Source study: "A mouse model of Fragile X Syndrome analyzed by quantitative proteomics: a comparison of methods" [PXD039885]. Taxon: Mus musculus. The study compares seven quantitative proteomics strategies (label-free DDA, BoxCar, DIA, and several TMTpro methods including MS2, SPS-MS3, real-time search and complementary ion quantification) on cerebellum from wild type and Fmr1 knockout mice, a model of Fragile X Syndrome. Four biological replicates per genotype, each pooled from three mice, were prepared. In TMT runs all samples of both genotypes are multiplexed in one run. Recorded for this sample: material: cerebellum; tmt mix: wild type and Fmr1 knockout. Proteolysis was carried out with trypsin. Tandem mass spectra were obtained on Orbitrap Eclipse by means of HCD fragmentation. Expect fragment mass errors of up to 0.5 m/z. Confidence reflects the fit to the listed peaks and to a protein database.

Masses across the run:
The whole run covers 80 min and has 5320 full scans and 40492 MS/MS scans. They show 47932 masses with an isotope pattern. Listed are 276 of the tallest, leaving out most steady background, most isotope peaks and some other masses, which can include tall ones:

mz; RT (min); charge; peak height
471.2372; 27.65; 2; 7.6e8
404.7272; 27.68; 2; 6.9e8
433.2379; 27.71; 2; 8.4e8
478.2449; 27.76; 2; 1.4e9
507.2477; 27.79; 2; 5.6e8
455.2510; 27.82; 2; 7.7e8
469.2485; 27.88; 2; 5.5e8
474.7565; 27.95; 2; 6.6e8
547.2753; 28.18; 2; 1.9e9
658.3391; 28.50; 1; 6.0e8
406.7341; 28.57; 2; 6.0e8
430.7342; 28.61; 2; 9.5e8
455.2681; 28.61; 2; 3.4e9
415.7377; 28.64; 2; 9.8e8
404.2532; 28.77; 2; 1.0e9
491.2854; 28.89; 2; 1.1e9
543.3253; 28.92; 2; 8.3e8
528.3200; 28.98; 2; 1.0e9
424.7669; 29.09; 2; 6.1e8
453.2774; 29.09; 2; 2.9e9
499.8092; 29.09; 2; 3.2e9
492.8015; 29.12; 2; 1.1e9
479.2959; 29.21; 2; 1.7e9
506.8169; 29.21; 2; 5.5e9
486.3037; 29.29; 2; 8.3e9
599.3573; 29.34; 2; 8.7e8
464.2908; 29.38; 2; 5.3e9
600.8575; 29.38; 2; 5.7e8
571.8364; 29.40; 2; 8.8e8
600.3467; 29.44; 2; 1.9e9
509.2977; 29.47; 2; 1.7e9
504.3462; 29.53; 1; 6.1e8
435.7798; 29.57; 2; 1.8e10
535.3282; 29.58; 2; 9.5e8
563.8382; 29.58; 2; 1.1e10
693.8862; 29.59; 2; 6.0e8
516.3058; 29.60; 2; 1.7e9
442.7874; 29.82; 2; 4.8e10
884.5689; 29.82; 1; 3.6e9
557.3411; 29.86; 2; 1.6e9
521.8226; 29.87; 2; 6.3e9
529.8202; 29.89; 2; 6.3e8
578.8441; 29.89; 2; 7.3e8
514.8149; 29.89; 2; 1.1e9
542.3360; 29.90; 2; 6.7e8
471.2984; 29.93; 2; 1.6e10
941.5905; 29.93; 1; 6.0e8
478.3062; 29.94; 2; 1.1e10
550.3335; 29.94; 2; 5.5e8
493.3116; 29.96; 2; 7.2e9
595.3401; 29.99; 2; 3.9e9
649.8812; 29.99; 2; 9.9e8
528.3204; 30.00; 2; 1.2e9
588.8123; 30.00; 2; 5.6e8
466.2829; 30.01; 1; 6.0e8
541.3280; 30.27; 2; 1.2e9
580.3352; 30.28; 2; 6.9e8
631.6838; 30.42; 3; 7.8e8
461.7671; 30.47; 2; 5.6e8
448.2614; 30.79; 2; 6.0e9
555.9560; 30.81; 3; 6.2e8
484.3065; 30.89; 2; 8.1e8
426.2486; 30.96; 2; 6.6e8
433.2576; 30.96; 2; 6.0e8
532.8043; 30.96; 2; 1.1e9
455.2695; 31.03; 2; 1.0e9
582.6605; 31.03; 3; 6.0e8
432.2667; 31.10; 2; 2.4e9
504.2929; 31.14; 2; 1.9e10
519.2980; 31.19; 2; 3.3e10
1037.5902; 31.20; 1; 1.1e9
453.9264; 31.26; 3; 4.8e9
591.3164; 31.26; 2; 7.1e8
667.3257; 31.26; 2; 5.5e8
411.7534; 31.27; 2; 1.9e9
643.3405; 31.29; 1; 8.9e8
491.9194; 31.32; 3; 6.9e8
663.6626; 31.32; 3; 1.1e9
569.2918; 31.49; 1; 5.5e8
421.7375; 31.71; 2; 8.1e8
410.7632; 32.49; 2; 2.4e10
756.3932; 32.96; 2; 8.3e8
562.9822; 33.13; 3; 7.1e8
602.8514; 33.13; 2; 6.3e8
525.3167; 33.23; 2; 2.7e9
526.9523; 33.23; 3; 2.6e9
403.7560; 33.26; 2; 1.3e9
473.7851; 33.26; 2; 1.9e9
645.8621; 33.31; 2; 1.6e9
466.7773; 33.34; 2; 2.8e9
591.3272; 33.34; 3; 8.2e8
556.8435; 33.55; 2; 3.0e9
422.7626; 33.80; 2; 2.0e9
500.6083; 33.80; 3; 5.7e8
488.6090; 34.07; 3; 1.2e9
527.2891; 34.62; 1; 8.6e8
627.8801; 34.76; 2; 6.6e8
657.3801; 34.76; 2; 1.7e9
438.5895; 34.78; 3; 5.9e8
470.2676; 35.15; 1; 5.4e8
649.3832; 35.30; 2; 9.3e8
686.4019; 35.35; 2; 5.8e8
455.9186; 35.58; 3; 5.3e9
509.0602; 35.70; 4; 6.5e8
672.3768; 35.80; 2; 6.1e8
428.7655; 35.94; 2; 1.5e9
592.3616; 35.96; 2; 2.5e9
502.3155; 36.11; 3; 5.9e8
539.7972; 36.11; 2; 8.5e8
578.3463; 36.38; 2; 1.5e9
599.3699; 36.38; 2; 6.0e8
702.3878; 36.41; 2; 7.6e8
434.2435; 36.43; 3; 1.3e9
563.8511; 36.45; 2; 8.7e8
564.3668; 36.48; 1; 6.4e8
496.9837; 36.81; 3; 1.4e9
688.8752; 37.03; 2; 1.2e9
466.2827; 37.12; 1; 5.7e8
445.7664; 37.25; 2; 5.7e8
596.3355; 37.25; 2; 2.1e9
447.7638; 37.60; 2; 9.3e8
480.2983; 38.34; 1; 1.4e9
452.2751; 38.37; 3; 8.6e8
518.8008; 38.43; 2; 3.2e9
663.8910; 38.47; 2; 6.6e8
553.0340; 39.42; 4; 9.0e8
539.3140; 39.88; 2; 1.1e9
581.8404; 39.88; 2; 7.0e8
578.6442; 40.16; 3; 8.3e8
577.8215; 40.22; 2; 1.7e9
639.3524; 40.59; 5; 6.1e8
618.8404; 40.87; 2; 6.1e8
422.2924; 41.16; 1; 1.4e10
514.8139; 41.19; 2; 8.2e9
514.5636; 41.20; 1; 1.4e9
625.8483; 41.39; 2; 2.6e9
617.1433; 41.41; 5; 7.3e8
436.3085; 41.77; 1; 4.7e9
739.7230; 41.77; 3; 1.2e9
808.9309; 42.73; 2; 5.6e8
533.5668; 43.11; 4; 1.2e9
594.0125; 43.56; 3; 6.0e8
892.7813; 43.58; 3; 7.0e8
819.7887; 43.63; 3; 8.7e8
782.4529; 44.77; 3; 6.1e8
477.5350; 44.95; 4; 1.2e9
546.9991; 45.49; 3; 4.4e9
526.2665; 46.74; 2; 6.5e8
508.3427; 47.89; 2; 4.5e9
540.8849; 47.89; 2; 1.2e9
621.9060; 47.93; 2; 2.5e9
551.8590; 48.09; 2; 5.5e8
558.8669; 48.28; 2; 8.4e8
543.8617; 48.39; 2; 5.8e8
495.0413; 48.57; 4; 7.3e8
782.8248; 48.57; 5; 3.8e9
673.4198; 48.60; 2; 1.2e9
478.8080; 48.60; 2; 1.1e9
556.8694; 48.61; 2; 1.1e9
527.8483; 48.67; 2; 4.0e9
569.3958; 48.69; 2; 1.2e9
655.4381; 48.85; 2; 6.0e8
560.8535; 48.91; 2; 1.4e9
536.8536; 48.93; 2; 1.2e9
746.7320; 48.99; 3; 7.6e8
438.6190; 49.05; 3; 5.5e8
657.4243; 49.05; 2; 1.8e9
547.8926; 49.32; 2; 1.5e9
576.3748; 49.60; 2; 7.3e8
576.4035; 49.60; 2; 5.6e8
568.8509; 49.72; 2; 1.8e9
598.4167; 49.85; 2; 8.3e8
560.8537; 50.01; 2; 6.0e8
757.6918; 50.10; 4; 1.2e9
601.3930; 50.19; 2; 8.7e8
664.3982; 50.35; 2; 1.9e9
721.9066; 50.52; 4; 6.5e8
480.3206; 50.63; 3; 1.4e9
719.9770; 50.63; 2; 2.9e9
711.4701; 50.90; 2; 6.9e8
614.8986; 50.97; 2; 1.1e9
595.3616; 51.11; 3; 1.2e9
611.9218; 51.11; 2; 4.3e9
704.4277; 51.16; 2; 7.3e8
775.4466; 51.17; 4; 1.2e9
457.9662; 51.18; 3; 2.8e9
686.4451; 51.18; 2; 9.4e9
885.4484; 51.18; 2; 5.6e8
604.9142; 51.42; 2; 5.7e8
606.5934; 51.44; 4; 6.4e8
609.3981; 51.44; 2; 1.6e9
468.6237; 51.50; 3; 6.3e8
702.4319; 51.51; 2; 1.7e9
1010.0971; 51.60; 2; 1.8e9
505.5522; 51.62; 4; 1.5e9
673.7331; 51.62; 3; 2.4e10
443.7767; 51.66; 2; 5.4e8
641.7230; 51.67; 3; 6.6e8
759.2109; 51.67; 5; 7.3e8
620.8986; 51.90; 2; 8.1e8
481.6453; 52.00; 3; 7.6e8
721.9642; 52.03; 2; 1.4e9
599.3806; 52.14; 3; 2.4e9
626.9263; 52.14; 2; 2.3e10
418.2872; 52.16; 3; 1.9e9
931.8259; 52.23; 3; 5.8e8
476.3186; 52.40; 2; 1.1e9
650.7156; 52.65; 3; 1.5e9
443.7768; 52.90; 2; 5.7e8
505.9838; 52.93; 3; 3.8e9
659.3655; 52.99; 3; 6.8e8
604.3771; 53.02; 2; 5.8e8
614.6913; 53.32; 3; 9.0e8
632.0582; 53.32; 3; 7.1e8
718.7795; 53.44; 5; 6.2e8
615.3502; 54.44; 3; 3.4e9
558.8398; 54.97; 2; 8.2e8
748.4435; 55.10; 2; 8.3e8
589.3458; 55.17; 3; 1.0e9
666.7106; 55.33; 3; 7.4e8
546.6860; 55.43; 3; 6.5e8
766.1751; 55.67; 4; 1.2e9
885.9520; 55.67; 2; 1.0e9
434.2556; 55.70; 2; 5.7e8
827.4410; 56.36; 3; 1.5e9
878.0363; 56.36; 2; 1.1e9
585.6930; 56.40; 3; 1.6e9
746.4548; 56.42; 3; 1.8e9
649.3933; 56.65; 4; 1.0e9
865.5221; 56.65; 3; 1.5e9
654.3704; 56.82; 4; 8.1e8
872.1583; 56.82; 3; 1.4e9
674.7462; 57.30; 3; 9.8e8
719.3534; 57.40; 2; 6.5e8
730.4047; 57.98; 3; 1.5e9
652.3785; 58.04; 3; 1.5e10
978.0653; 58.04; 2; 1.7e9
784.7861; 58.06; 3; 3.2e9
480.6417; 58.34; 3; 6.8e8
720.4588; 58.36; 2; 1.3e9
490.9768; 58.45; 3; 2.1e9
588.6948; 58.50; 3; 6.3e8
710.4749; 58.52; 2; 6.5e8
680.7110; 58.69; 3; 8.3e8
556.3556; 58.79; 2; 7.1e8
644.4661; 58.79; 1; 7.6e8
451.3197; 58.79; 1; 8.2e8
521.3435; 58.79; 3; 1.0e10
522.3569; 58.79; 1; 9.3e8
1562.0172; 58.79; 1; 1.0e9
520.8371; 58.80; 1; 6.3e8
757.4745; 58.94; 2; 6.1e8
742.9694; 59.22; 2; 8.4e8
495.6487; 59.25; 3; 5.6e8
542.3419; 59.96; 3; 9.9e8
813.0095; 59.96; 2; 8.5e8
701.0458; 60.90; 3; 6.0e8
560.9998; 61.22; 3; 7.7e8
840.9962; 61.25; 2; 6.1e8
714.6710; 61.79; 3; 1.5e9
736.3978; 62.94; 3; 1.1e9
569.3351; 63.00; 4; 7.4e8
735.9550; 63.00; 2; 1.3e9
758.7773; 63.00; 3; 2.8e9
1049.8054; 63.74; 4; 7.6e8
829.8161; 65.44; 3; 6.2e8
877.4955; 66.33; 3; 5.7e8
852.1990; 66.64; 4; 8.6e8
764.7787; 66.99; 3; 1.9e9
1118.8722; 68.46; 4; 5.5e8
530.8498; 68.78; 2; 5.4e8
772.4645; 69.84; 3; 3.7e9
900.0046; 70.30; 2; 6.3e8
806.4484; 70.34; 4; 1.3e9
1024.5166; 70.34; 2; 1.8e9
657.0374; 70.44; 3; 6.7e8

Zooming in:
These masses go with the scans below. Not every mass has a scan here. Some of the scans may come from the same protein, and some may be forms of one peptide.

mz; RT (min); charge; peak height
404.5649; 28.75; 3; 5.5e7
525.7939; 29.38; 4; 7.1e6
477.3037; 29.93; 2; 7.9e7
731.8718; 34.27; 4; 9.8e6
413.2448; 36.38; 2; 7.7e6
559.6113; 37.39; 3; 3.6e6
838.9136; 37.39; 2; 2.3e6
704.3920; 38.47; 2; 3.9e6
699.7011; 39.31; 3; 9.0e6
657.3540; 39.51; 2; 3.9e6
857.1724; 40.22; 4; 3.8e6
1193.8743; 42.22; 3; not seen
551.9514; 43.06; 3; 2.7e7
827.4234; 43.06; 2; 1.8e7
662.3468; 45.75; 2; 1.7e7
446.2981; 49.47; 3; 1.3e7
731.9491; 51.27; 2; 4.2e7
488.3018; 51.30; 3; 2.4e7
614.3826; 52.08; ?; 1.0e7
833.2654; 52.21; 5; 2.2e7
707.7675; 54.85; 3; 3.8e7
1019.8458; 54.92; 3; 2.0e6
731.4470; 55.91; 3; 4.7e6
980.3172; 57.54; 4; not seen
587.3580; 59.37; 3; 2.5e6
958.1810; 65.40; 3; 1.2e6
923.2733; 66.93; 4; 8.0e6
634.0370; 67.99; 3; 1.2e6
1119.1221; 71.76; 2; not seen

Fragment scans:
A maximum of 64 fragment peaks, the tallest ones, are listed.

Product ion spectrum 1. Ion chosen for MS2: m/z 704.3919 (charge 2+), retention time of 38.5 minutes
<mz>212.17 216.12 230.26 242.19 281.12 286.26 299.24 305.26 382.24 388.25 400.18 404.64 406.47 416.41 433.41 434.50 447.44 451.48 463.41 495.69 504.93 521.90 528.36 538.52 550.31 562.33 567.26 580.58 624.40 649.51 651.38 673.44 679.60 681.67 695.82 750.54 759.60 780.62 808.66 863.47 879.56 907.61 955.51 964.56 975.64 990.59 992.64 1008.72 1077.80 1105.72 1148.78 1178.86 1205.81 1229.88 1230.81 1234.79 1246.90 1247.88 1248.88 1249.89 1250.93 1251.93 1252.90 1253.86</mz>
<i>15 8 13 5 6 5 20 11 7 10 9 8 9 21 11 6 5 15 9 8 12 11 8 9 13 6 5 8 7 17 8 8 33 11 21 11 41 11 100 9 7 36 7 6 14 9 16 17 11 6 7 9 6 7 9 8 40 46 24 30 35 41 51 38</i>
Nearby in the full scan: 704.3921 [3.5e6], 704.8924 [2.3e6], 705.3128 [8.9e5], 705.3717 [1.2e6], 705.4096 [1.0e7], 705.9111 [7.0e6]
Shortlist:
* (tmtpro)-QTDTLELQR, probability 90%
Peaks accounted for: y2-NH3 at 286.26, y3 at 416.41, b1 at 433.41, y4-NH3 at 528.36, b3 at 649.51, p-H2O++ at 695.82, b4 at 750.54, y6 at 759.60, b5 at 863.47, a6 at 964.56, y8 at 975.64, b6 at 992.64, b7 at 1105.72, a8 at 1205.81

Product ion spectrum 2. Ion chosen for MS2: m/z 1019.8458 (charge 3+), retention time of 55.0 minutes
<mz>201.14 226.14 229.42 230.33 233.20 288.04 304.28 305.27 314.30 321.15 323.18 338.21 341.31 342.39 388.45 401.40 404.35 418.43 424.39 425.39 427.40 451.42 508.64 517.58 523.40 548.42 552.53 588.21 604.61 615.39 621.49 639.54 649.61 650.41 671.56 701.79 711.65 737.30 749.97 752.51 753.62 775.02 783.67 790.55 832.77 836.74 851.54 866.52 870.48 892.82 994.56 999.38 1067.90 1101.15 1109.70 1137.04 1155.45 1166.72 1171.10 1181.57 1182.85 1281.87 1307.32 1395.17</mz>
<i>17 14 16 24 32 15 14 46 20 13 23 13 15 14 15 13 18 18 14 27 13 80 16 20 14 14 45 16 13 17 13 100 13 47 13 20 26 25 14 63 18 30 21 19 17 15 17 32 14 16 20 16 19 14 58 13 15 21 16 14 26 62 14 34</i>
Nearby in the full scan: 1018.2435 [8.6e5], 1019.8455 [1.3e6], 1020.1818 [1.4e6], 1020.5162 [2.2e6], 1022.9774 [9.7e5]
Shortlist:
* (tmtpro)-TEDSEQDGDLDGPVIDESVLSTK(tmtpro), probability 99%
Peaks accounted for: y1 at 451.42, y2 at 552.53, y3-H2O at 621.49, y3 at 639.54, b3 at 650.41, b4 at 737.30, y4 at 752.51, y4 M+1 at 753.62, y12++ or b12-H2O++ at 775.02, y13++ or b13++ at 832.77, y5 at 851.54, b5 at 866.52, b6 at 994.56, y7 at 1067.90, b7 at 1109.70, b8 at 1166.72, y8 at 1182.85, b9 at 1281.87, y10 at 1395.17

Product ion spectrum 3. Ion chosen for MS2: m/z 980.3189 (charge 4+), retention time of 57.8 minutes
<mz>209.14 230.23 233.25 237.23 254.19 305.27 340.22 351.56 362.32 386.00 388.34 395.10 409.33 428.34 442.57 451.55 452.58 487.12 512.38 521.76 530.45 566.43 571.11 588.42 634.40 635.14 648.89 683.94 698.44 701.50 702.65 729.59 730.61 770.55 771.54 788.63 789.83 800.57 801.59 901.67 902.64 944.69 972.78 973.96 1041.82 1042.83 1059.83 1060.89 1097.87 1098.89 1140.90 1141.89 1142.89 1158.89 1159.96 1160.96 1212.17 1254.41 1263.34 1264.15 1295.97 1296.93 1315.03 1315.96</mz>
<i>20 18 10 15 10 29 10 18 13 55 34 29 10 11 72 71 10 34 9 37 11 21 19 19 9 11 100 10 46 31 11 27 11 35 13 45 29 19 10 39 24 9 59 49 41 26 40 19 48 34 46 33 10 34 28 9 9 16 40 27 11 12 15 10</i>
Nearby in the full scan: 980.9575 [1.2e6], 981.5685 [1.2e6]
Shortlist:
* (tmtpro)-GPELSLASVHVPLESIK(tmtpro)PSSALPVTAYDK(tmtpro), probability 99%
Peaks accounted for: b4++ at 351.56, b1 at 362.32, b5++ at 395.10, y1 at 451.55, y1 M+1 at 452.58, y2 at 566.43, b3 at 588.42, b4 at 701.50, b4 M+1 at 702.65, y3 at 729.59, y3 M+1 at 730.61, b5 at 788.63, y4 at 800.57, y4 M+1 at 801.59, y5 at 901.67, y5 M+1 at 902.64, b7 at 972.78, b8-H2O at 1041.82, b8-H2O M+1 at 1042.83, b8 at 1059.83, b8 M+1 at 1060.89, y7 at 1097.87, y7 M+1 at 1098.89, b9-H2O at 1140.90, b9-H2O M+1 at 1141.89, b9 at 1158.89, b9 M+1 at 1159.96, b10 at 1295.97

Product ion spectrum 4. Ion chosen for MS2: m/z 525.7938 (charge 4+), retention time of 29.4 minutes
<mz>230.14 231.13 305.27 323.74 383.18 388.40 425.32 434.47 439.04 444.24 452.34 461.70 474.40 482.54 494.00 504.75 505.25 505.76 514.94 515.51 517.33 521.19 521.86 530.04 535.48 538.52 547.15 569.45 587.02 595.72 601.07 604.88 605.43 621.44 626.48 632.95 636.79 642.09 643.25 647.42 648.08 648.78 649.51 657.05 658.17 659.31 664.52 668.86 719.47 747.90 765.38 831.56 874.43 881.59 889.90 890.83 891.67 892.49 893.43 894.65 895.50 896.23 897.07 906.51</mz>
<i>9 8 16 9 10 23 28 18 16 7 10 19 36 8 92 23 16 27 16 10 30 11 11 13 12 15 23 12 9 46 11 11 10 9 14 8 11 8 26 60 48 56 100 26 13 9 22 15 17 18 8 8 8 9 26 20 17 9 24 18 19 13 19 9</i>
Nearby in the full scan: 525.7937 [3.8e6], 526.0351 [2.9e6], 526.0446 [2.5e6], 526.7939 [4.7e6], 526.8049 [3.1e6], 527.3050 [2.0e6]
Shortlist:
* (tmtpro)-RTTTEDENEK(tmtpro)LR, probability 99%
Peaks accounted for: y5++ at 482.54, b6++ at 504.75, y6++ at 547.15, b7++ at 569.45, b8++ at 626.48, y8++ at 668.86, y9++ at 719.47, y4-H2O at 831.56, b5 at 893.43

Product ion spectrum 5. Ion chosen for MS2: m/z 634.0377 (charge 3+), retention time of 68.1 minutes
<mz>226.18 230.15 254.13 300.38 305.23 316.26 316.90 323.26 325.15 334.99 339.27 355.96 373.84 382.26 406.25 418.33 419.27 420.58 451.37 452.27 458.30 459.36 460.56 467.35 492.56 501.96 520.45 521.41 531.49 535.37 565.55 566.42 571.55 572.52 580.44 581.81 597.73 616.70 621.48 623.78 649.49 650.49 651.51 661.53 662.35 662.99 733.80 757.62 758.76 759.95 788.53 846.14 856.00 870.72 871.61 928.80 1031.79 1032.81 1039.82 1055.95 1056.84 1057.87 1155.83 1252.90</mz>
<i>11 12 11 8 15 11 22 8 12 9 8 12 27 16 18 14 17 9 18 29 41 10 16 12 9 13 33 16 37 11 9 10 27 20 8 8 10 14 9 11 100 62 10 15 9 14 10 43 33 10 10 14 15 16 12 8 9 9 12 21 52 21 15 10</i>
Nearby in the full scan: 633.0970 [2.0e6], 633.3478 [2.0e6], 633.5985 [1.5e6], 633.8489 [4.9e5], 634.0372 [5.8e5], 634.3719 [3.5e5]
Shortlist:
* (tmtpro)-NTEPVGQLWLGLLR, probability 99%
Peaks accounted for: y4 at 458.30, y4 M+1 at 459.36, b2 at 520.45, y5 at 571.55, a3 at 621.48, b3 at 649.49, y6 at 757.62, y7 at 870.72

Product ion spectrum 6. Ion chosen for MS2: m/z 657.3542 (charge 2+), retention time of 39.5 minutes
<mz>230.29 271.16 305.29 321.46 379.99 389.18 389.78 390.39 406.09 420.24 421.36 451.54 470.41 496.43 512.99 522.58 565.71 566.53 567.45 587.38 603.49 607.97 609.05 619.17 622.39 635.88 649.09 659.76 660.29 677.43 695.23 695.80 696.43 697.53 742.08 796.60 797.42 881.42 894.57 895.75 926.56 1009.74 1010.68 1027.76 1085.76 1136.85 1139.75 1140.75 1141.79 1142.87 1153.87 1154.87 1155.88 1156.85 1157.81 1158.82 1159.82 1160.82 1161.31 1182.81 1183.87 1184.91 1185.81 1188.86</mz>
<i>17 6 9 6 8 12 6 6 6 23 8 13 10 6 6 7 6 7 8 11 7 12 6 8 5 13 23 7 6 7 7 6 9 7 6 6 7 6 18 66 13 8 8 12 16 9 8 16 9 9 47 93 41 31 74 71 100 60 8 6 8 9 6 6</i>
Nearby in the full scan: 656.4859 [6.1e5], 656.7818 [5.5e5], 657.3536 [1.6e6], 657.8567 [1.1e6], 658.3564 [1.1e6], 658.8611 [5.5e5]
Shortlist:
* (tmtpro)-DFQTETIR, probability 90%
Peaks accounted for: y2-NH3 at 271.16, y3 at 389.18, b1 at 420.24, b1 M+1 at 421.36, b2 at 567.45, y5 at 619.17, b3-H2O at 677.43, b3 at 695.23, b4 at 796.60, y7 at 894.57, b7 at 1139.75

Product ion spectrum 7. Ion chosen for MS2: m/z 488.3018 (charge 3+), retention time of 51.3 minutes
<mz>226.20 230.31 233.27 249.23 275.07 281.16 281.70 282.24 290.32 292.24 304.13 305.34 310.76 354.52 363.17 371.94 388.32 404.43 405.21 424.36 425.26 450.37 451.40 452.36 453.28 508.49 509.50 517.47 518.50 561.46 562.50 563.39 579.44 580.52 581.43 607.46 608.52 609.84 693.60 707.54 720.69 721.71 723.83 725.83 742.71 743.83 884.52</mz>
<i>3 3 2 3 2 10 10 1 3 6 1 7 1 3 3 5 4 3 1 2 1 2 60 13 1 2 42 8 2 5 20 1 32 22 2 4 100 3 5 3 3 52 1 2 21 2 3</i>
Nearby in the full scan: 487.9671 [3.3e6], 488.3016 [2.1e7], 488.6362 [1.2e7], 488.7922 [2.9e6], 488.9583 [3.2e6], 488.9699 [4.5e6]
Shortlist:
* (tmtpro)-FGVIYQK(tmtpro), probability 99%
Peaks accounted for: y2++ at 290.32, y3++ at 371.94, a1 at 424.36, y1 at 451.40, b2 at 509.50, y2-H2O at 561.46, y2-NH3 at 562.50, y2-NH3 M+1 at 563.39, y2 at 579.44, b3 at 608.52, b4 at 721.71, y3 at 742.71, y3 M+1 at 743.83, b5 at 884.52

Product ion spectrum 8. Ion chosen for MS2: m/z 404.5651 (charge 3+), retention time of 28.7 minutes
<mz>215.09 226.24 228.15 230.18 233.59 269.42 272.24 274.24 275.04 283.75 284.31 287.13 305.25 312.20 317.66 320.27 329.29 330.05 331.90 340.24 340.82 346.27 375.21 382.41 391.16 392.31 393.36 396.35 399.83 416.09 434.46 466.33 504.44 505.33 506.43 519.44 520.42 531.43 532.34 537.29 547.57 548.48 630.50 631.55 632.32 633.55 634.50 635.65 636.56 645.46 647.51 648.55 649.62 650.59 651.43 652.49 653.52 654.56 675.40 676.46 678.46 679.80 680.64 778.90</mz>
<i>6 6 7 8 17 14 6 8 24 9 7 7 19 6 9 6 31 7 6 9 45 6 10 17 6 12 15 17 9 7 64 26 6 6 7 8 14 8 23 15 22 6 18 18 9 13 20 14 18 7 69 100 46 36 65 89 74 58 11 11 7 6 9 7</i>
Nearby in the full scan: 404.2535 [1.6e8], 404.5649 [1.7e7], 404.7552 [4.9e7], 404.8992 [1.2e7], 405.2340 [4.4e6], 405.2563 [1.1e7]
Shortlist:
* (tmtpro)-EIQAHGPR, probability 80%
* something else, probability 20%
Peaks accounted for: y4++ at 233.59, y5++ at 269.42, y2 at 272.24, y3-NH3 at 312.20, y3 at 329.29, b1 at 434.46, y4 at 466.33, y5 at 537.29, b2 at 547.57, b2 M+1 at 548.48, a3 at 647.51, b3 at 675.40

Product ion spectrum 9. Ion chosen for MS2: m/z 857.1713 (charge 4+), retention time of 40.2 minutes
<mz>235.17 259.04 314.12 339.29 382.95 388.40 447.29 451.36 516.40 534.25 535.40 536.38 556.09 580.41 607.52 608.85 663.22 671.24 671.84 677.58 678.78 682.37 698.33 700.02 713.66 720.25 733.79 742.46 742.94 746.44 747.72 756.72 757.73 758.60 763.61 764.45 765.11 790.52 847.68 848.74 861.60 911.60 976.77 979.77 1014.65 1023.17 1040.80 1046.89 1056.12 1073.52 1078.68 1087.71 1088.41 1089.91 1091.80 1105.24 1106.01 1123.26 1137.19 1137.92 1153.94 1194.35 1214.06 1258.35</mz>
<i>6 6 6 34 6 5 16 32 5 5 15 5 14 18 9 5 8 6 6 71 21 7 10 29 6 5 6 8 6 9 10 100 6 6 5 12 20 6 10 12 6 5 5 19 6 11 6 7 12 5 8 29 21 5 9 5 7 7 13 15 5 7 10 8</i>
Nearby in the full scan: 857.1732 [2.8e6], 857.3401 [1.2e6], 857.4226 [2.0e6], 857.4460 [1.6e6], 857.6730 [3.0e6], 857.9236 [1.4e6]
Shortlist:
* (tmtpro)-TEPGTATNHQGLPSM(ox)DSEVLEM(ox)SPEK(tmtpro), probability 99%
Peaks accounted for: y3++ at 339.29, y4++ at 382.95, y1 at 451.36, b2 at 535.40, b2 M+1 at 536.38, y2 at 580.41, b9++ at 607.52, y3 at 677.58, y3 M+1 at 678.78, b11++ at 700.02, y4-H2O at 746.44, b12++ at 756.72, y4 at 764.45, b5 at 790.52, b14++ at 848.74, b6 at 861.60, y5 at 911.60, b16++ at 979.77, b17++ at 1023.17, b18-H2O++ at 1078.68, b18++ at 1087.71, b19++ at 1137.19, b21++ at 1258.35

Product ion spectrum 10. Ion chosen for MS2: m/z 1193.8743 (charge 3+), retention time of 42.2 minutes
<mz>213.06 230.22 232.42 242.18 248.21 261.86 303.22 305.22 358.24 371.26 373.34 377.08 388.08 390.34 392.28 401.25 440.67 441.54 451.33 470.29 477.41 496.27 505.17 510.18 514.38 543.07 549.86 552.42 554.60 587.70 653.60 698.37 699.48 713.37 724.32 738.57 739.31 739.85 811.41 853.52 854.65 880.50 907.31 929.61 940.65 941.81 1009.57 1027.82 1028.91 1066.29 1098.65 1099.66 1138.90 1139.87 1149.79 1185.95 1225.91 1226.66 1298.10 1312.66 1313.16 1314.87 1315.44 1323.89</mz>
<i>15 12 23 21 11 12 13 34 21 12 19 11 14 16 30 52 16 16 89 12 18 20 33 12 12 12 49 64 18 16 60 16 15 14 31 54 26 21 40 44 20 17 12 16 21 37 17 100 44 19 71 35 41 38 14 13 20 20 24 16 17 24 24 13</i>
Shortlist:
* (tmtpro)-SSSSASSEASETC(cam)QSVSEC(cam)SSPTSDWTK(tmtpro) picked at isotope +2, probability 99%
Peaks accounted for: b1 at 392.28, y1 or a2 at 451.33, y2 at 552.42, b4 at 653.60, b5 at 724.32, y3 at 738.57, b6 at 811.41, y4 at 853.52, y4 M+1 at 854.65, b7-H2O at 880.50, y5 at 940.65, b8-H2O at 1009.57, b8 at 1027.82, b8 M+1 at 1028.91, b9 at 1098.65, b9 M+1 at 1099.66, y7 at 1138.90, y8 at 1225.91, y9 at 1312.66, b11 at 1314.87

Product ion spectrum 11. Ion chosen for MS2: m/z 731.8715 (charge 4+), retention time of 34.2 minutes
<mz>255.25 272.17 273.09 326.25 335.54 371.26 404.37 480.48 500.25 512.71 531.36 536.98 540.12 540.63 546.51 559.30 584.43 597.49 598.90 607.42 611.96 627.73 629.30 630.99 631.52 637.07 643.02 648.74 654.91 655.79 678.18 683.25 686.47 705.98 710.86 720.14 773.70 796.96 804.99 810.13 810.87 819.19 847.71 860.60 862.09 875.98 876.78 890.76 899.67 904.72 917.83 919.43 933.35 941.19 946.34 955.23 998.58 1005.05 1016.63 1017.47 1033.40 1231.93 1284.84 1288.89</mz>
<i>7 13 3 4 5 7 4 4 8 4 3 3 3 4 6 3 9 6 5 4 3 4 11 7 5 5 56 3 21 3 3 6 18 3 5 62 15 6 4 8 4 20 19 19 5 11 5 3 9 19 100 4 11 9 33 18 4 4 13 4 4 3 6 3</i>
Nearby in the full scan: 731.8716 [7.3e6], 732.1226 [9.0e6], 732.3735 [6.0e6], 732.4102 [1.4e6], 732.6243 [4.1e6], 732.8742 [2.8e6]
Shortlist:
* (tmtpro)-VEHLRDTEPGPTGGGTVGSSGEEVPR, probability 99%
Peaks accounted for: y2-NH3 at 255.25, y2 at 272.17, y3 at 371.26, b1 at 404.37, y4 at 500.25, b14+++ at 584.43, y5 at 629.30, b8++ at 643.02, y6 at 686.47, b10++ at 720.14, y7 at 773.70, b12++ at 819.19, b13++ at 847.71, y8 at 860.60, b14++ at 875.98, y9-H2O at 899.67, b15++ at 904.72, b25+++ or y9 at 917.83, b16-H2O++ at 946.34, b16++ at 955.23, y10-H2O at 998.58, y10 at 1016.63, y10 M+1 at 1017.47, b18++ at 1033.40, b8 at 1284.84, y14 at 1288.89

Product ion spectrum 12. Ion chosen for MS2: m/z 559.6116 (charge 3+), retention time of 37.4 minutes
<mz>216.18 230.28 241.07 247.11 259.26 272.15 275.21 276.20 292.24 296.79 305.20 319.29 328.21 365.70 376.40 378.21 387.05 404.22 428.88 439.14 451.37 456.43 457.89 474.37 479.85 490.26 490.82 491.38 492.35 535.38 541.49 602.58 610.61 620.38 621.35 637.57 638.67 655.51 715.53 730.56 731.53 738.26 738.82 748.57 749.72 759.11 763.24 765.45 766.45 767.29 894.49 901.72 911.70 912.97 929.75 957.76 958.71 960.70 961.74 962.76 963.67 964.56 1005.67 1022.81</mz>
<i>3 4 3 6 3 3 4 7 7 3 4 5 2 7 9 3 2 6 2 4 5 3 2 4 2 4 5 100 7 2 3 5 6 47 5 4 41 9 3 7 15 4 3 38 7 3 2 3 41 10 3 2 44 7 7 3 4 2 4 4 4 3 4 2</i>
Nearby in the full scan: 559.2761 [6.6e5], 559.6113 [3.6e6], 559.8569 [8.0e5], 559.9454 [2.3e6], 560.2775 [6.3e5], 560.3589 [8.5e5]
Shortlist:
* (tmtpro)-ADFQYQESQTR, probability 99%
Peaks accounted for: y2 at 276.20, b1 at 376.40, y3 at 404.22, y4 or b2 at 491.38, y5 at 620.38, y5 M+1 at 621.35, b3 at 638.67, y6-NH3 at 731.53, y6 at 748.57, y6 M+1 at 749.72, b4 at 766.45, b4 M+1 at 767.29, y7 at 911.70

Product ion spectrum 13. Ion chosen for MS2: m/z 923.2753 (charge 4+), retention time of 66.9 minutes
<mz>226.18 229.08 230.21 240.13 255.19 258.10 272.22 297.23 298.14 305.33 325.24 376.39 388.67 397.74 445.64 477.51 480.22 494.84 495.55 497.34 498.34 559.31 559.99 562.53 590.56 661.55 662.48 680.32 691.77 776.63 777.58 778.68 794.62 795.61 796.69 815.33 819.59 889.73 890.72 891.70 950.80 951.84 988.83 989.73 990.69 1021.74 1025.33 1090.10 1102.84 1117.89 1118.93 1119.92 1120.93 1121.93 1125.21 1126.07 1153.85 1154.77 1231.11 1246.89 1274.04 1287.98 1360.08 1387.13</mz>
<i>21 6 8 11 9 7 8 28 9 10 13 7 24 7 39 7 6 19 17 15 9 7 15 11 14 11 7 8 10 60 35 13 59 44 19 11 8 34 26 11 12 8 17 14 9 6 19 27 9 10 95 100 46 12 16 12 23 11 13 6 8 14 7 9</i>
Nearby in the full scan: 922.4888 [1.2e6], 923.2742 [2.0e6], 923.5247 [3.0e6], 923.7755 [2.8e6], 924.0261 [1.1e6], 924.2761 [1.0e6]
Shortlist:
* (tmtpro)-ATLADIVEQLQEK(tmtpro)EAGPGIPAGVPSLPQPR, probability 99%
Peaks accounted for: y2 at 272.22, b1 at 376.39, y7++ at 397.74, b6++ at 445.64, b2 at 477.51, y4 at 497.34, a3 at 562.53, b3 at 590.56, b4 at 661.55, b5 at 776.63, b5 M+1 at 777.58, y7 at 794.62, b6 at 889.73, y9 at 950.80, y9 M+1 at 951.84, b7 at 988.83, y10 at 1021.74, y19++ at 1102.84, b8 at 1117.89, y11 at 1118.93

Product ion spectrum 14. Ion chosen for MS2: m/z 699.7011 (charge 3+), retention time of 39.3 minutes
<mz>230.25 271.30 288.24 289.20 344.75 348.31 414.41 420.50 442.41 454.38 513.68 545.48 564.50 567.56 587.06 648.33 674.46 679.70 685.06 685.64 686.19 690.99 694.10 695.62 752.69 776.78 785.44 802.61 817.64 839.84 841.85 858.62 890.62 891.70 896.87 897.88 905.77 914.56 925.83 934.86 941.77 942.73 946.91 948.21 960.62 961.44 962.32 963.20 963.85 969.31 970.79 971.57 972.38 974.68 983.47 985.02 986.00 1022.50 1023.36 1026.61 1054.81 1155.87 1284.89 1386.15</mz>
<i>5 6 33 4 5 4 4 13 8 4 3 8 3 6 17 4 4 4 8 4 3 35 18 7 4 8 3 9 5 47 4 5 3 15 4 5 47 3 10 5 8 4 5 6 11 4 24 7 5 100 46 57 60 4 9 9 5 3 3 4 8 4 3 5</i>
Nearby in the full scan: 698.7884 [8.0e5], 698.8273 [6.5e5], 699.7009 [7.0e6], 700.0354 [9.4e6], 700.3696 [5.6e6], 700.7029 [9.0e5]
Compared with scan 6, the neutral mass is about 783.39 Da heavier. The peaks in common include that scan's b1, b2 and b3.
Shortlist:
* (tmtpro)-DFQTETIRQEQELR, probability 99%
Peaks accounted for: y2-NH3 at 271.30, y2 at 288.24, b1 at 420.50, y4 at 545.48, b2 at 567.56, y9++ at 587.06, y5 at 674.46, p-H2O+++ at 694.10, b3 at 695.62, b10++ at 776.78, y6 at 802.61, y13++ at 839.84, b12++ at 905.77, b5 at 925.83, y7-NH3 at 941.77, y7-NH3 M+1 at 942.73, b13++ at 962.32, b6 at 1026.61

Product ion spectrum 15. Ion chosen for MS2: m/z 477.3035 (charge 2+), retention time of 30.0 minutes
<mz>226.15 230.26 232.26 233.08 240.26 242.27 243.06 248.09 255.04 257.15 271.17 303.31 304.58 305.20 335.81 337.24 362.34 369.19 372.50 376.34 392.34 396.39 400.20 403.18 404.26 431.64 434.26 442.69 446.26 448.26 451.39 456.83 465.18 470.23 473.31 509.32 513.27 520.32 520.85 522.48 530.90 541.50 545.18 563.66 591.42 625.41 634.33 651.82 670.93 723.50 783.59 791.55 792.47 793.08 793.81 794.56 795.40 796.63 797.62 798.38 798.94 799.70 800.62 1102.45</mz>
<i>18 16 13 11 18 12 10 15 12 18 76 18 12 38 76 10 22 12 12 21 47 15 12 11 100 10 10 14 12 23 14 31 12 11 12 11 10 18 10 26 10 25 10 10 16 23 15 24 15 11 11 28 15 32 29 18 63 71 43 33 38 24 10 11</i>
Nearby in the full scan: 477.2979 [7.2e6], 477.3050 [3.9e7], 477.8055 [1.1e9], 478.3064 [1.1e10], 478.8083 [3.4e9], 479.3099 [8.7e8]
Shortlist: no peptide assigned

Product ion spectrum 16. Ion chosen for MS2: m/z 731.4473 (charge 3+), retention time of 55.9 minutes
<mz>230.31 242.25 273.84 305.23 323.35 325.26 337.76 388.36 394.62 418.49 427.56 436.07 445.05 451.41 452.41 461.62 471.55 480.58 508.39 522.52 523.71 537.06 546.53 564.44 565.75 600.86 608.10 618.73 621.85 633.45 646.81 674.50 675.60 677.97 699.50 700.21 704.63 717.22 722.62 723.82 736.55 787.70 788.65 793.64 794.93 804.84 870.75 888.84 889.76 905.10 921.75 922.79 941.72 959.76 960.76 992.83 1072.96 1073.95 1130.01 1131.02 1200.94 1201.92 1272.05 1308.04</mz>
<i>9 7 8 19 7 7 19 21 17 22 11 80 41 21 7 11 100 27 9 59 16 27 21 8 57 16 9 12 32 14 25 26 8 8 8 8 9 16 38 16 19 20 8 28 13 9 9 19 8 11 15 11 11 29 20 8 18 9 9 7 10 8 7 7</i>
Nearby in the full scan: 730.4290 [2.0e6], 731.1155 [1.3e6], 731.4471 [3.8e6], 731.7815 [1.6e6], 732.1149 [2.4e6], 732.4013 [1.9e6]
Shortlist:
* (tmtpro)-IQQLTALGAAQATVK(tmtpro)A, probability 99%
Peaks accounted for: b1 at 418.49, b5++ at 445.05, y6++ at 461.62, y2 at 522.52, y2 M+1 at 523.71, b2 at 546.53, b8++ at 565.75, b3 at 674.50, b3 M+1 at 675.60, y4-H2O at 704.63, y4 at 722.62, y4 M+1 at 723.82, b4 at 787.70, b4 M+1 at 788.65, y5 at 793.64, b5-H2O at 870.75, y6 at 921.75, y6 M+1 at 922.79, b6-H2O at 941.72, b6 at 959.76, b6 M+1 at 960.76, y7 at 992.83, b7 at 1072.96, b7 M+1 at 1073.95, b9 at 1200.94, b9 M+1 at 1201.92, b10 at 1272.05

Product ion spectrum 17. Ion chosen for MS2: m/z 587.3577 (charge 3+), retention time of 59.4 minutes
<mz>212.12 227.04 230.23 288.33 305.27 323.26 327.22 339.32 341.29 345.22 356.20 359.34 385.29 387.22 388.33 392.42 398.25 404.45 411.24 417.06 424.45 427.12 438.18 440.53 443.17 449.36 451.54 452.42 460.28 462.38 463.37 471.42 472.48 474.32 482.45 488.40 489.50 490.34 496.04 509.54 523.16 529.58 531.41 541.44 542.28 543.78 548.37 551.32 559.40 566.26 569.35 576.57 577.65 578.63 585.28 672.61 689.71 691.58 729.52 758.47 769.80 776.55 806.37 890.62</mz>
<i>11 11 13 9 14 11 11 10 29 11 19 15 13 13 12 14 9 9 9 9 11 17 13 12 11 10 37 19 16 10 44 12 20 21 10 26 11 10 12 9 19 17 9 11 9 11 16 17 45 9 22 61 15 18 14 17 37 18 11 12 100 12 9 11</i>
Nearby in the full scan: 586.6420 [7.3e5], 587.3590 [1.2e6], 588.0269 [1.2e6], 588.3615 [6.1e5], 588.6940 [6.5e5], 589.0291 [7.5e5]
Shortlist:
* (tmtpro)-SAILSNTPSLLALR, probability 99%
Peaks accounted for: y2 at 288.33, y3 at 359.34, b1 at 392.42, b2 at 463.37, y4 at 472.48, b3 at 576.57, b3 M+1 at 577.65, y6 at 672.61, b4 at 689.71, y7 at 769.80, b5 at 776.55, b6 at 890.62

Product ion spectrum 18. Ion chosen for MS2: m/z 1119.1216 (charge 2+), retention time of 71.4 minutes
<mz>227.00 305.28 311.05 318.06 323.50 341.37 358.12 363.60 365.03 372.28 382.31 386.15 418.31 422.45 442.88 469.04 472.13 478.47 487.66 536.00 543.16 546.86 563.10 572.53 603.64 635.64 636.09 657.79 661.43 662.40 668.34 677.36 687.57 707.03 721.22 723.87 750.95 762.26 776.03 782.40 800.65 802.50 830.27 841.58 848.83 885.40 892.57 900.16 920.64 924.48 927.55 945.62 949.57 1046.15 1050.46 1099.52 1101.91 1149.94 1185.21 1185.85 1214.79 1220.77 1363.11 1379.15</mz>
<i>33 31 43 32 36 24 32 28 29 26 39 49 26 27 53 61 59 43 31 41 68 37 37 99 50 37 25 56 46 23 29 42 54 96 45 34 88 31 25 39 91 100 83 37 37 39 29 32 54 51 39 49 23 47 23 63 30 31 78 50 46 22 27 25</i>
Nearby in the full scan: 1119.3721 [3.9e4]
Shortlist: none found

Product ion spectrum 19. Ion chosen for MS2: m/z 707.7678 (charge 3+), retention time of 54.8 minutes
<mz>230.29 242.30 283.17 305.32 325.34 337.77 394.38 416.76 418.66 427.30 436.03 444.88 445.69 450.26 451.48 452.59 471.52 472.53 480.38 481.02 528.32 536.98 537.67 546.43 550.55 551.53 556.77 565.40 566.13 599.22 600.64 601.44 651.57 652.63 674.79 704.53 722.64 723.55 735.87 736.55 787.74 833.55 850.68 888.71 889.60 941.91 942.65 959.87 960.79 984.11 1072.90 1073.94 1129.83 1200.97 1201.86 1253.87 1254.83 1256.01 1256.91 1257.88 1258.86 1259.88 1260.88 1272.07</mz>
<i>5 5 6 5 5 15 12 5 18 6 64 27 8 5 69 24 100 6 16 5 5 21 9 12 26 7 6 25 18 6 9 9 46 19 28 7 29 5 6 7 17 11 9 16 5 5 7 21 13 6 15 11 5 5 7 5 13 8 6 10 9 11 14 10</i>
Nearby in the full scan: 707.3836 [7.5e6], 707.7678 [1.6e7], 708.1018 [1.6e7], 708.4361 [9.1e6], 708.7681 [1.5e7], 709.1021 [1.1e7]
Relative to scan 16, the neutral mass is about 71.04 Da lighter. Recurring here: scan 16's b2, b3, b4, b6, b7, b8++, b9 and b10. Moved by the same mass: scan 16's y2 to 451.48 (y1 here), y4 to 651.57 (y3 here), y5 to 722.64 (y4 here), y6 to 850.68 (y5 here).
Shortlist:
* (tmtpro)-IQQLTALGAAQATVK(tmtpro), probability 99%
Peaks accounted for: b1 at 418.66, y1 at 451.48, y1 M+1 at 452.59, b7++ at 536.98, b2 at 546.43, y2 at 550.55, y2 M+1 at 551.53, b8++ at 565.40, y3 at 651.57, y3 M+1 at 652.63, b3 at 674.79, y4-H2O at 704.53, y4 at 722.64, y4 M+1 at 723.55, b4 at 787.74, y5 at 850.68, b5 at 888.71, b5 M+1 at 889.60, b6-NH3 at 942.65, b6 at 959.87, b6 M+1 at 960.79, b7 at 1072.90, b7 M+1 at 1073.94, b8 at 1129.83, b9 at 1200.97, b10-H2O at 1253.87, b10 at 1272.07

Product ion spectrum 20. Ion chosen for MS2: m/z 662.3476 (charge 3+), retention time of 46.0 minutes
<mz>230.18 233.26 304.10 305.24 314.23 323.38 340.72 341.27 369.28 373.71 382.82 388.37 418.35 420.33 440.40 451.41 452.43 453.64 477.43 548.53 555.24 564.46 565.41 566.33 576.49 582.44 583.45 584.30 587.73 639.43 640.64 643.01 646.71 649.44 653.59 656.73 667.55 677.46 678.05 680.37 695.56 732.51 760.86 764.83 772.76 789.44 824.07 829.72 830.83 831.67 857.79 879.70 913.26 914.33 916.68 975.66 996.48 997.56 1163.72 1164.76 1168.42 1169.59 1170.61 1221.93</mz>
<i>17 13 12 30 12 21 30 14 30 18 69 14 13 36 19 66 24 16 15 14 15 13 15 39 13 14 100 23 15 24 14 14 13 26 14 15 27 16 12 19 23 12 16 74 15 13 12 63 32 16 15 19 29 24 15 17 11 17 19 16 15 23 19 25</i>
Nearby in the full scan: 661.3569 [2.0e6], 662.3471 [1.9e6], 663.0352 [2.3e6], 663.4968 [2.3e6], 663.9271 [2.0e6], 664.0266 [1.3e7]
Shortlist:
* (tmtpro)-DYPPESLDPTDK(tmtpro), probability 75%
* something else, probability 25%
Peaks accounted for: y4++ at 382.82, b1 at 420.33, y1 at 451.41, y1 M+1 at 452.43, y2-H2O at 548.53, b2-H2O at 565.41, y2 at 566.33, b2 at 583.45, b2 M+1 at 584.30, y3-H2O at 649.44, y9++ at 653.59, p-H2O+++ at 656.73, y3 at 667.55, b3 at 680.37, y4 at 764.83, y5 at 879.70, y6-NH3 or b6-H2O at 975.66

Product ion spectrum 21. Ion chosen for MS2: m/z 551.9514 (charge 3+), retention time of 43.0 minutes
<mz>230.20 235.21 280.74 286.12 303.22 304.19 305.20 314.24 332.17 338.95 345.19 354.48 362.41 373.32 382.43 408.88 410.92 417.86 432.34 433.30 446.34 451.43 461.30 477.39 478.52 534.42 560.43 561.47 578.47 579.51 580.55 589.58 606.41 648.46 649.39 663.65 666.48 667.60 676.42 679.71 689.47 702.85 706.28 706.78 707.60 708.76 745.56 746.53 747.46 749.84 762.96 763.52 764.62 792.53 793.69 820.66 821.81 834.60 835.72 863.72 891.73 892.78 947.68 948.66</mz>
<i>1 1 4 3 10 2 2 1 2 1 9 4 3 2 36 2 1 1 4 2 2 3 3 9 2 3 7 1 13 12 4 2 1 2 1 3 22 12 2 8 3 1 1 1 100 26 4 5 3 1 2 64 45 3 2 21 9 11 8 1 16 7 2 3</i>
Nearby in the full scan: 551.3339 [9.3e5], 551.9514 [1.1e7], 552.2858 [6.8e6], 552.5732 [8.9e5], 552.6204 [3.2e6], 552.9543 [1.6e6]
Shortlist:
* (tmtpro)-GDTELAPSFEQR, probability 99%
Peaks accounted for: y2 at 303.22, b1 at 362.41, y6-H2O++ at 373.32, y6++ at 382.43, y3 at 432.34, b2 at 477.39, b2 M+1 at 478.52, b3-H2O at 560.43, b3-H2O M+1 at 561.47, b3 at 578.47, y10++ at 589.58, y5-H2O at 648.46, y5 at 666.48, y5 M+1 at 667.60, b10++ at 676.42, b4-H2O at 689.47, b4 at 707.60, b4 M+1 at 708.76, y6-H2O at 745.56, y6-NH3 at 746.53, y6-NH3 M+1 at 747.46, y6 at 763.52, b5 at 820.66, b5 M+1 at 821.81, y7 at 834.60, b6 at 891.73, b6 M+1 at 892.78, y8 at 947.68

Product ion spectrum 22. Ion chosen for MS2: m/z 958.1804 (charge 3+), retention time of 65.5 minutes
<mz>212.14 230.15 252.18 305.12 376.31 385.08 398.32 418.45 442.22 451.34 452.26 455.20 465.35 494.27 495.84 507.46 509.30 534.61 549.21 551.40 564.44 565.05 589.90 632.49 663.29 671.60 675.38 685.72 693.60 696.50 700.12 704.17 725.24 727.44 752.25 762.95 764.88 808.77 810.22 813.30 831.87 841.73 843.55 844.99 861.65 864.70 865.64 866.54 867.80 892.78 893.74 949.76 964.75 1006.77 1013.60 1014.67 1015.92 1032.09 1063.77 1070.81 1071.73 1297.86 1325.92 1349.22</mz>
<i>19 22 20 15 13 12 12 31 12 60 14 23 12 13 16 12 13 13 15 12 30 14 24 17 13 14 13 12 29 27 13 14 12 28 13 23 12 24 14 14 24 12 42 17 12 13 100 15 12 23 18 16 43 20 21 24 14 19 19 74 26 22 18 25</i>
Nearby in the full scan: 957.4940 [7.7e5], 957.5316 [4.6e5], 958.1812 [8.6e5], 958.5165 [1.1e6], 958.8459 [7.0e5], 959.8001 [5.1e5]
Shortlist:
* (tmtpro)-IMM(ox)FIGGPATQGPGMVVGDELK(tmtpro), probability 55%
* (tmtpro)-IM(ox)MFIGGPATQGPGMVVGDELK(tmtpro), probability 40%
The fragments leave the site open.
Fragments explained for the leading candidate: b1 at 418.45, y1 at 451.34, y1 M+1 at 452.26, y2 at 564.44, y3 at 693.60, b3 at 696.50, b12++ at 762.95, y4 at 808.77, b4 at 843.55, y5 at 865.64, y5 M+1 at 866.54, y6 at 964.75, b6 at 1013.60, y18++ at 1015.92, y7 at 1063.77, b7 at 1070.81, b7 M+1 at 1071.73

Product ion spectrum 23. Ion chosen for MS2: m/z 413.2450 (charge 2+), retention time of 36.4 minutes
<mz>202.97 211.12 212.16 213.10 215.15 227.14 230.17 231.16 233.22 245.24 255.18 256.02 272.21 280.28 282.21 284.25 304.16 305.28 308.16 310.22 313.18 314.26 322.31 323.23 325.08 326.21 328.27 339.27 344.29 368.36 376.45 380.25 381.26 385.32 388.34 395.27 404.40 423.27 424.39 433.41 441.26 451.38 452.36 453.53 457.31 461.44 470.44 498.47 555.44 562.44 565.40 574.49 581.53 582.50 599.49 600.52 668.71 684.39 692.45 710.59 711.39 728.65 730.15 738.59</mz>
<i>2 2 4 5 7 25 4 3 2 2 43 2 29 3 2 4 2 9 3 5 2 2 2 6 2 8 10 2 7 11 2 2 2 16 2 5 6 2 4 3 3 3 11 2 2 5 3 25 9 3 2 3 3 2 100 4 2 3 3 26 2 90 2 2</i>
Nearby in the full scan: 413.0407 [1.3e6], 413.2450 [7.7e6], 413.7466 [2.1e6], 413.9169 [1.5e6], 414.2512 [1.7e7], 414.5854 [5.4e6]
Shortlist:
* (ac)-TSLPLPR, probability 35%
* something else, probability 65%
Peaks accounted for: b2-H2O at 213.10, y2-NH3 at 255.18, y2 at 272.21, b3-H2O at 326.21, b3 at 344.29, y3-NH3 at 368.36, y3 at 385.32, b4-H2O at 423.27, b4 at 441.26

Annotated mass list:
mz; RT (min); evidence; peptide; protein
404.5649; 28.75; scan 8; (tmtpro)-EIQAHGPR (uncertain); Sptbn4, if the peptide is right
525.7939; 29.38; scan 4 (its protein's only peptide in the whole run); (tmtpro)-RTTTEDENEK(tmtpro)LR; Mtcl3 (rests on one peptide)
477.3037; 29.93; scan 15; unlabelled; -
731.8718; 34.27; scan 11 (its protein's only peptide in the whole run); (tmtpro)-VEHLRDTEPGPTGGGTVGSSGEEVPR; Mtss2 (rests on one peptide)
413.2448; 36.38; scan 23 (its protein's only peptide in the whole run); (ac)-TSLPLPR (only a guess); Nedd4l, if the peptide is right (rests on one peptide)
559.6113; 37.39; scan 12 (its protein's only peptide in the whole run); (tmtpro)-ADFQYQESQTR; Fam76a (rests on one peptide)
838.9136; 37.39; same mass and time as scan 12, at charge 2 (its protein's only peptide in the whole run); (tmtpro)-ADFQYQESQTR; Fam76a (rests on one peptide)
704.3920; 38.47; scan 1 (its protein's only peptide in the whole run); (tmtpro)-QTDTLELQR; Kcnab2 (rests on one peptide)
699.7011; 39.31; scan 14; (tmtpro)-DFQTETIRQEQELR; Ubxn7
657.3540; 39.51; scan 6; (tmtpro)-DFQTETIR; Ubxn7
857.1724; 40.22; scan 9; (tmtpro)-TEPGTATNHQGLPSM(ox)DSEVLEM(ox)SPEK(tmtpro); Ubxn7
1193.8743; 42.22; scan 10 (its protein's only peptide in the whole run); (tmtpro)-SSSSASSEASETC(cam)QSVSEC(cam)SSPTSDWTK(tmtpro) picked at isotope +2; Mtss2 (rests on one peptide)
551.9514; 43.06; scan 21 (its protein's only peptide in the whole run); (tmtpro)-GDTELAPSFEQR; Carmil2 (or a close relative) (rests on one peptide)
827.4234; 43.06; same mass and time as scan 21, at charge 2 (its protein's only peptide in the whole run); (tmtpro)-GDTELAPSFEQR; Carmil2 (or a close relative) (rests on one peptide)
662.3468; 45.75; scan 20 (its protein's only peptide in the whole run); (tmtpro)-DYPPESLDPTDK(tmtpro) (uncertain); Gprin3, if the peptide is right (rests on one peptide)
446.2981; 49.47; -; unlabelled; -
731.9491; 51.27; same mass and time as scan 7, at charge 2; (tmtpro)-FGVIYQK(tmtpro); Rap1gap (or a close relative)
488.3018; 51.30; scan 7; (tmtpro)-FGVIYQK(tmtpro); Rap1gap (or a close relative)
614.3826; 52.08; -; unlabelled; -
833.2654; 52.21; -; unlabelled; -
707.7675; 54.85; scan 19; (tmtpro)-IQQLTALGAAQATVK(tmtpro); Pfdn5
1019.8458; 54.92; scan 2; (tmtpro)-TEDSEQDGDLDGPVIDESVLSTK(tmtpro); Tut7
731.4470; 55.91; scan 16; (tmtpro)-IQQLTALGAAQATVK(tmtpro)A; Pfdn5
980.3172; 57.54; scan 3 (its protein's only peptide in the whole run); (tmtpro)-GPELSLASVHVPLESIK(tmtpro)PSSALPVTAYDK(tmtpro); Gga3 (rests on one peptide)
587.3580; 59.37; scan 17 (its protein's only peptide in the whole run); (tmtpro)-SAILSNTPSLLALR; Pcnx3 (rests on one peptide)
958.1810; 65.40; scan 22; (tmtpro)-IMM(ox)FIGGPATQGPGMVVGDELK(tmtpro) (site uncertain); Sec23a
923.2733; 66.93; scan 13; (tmtpro)-ATLADIVEQLQEK(tmtpro)EAGPGIPAGVPSLPQPR; Sptbn4
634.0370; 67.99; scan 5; (tmtpro)-NTEPVGQLWLGLLR; Tut7
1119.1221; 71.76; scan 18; unlabelled; -

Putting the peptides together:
- Scans 2 and 5: 2 peptides of Terminal uridylyltransferase 7 (Tut7, Q5BLK4). These scans cover residues 190-212 and 1226-1239 of its 1491 residues.
- Scans 6, 9 and 14: 3 peptides of UBX domain-containing protein 7 (Ubxn7, G5E8R8). These scans cover residues 113-126 and 373-398 of its 489 residues.
- Scans 10 and 11: 2 peptides of Protein MTSS 2 (Mtss2, Q6P9S0). These scans cover residues 316-343 and 362-387 of its 715 residues.
- Scans 16 and 19: 2 peptides of Prefoldin subunit 5 (Pfdn5, Q9WU28). These scans cover residues 139-154 of its 154 residues.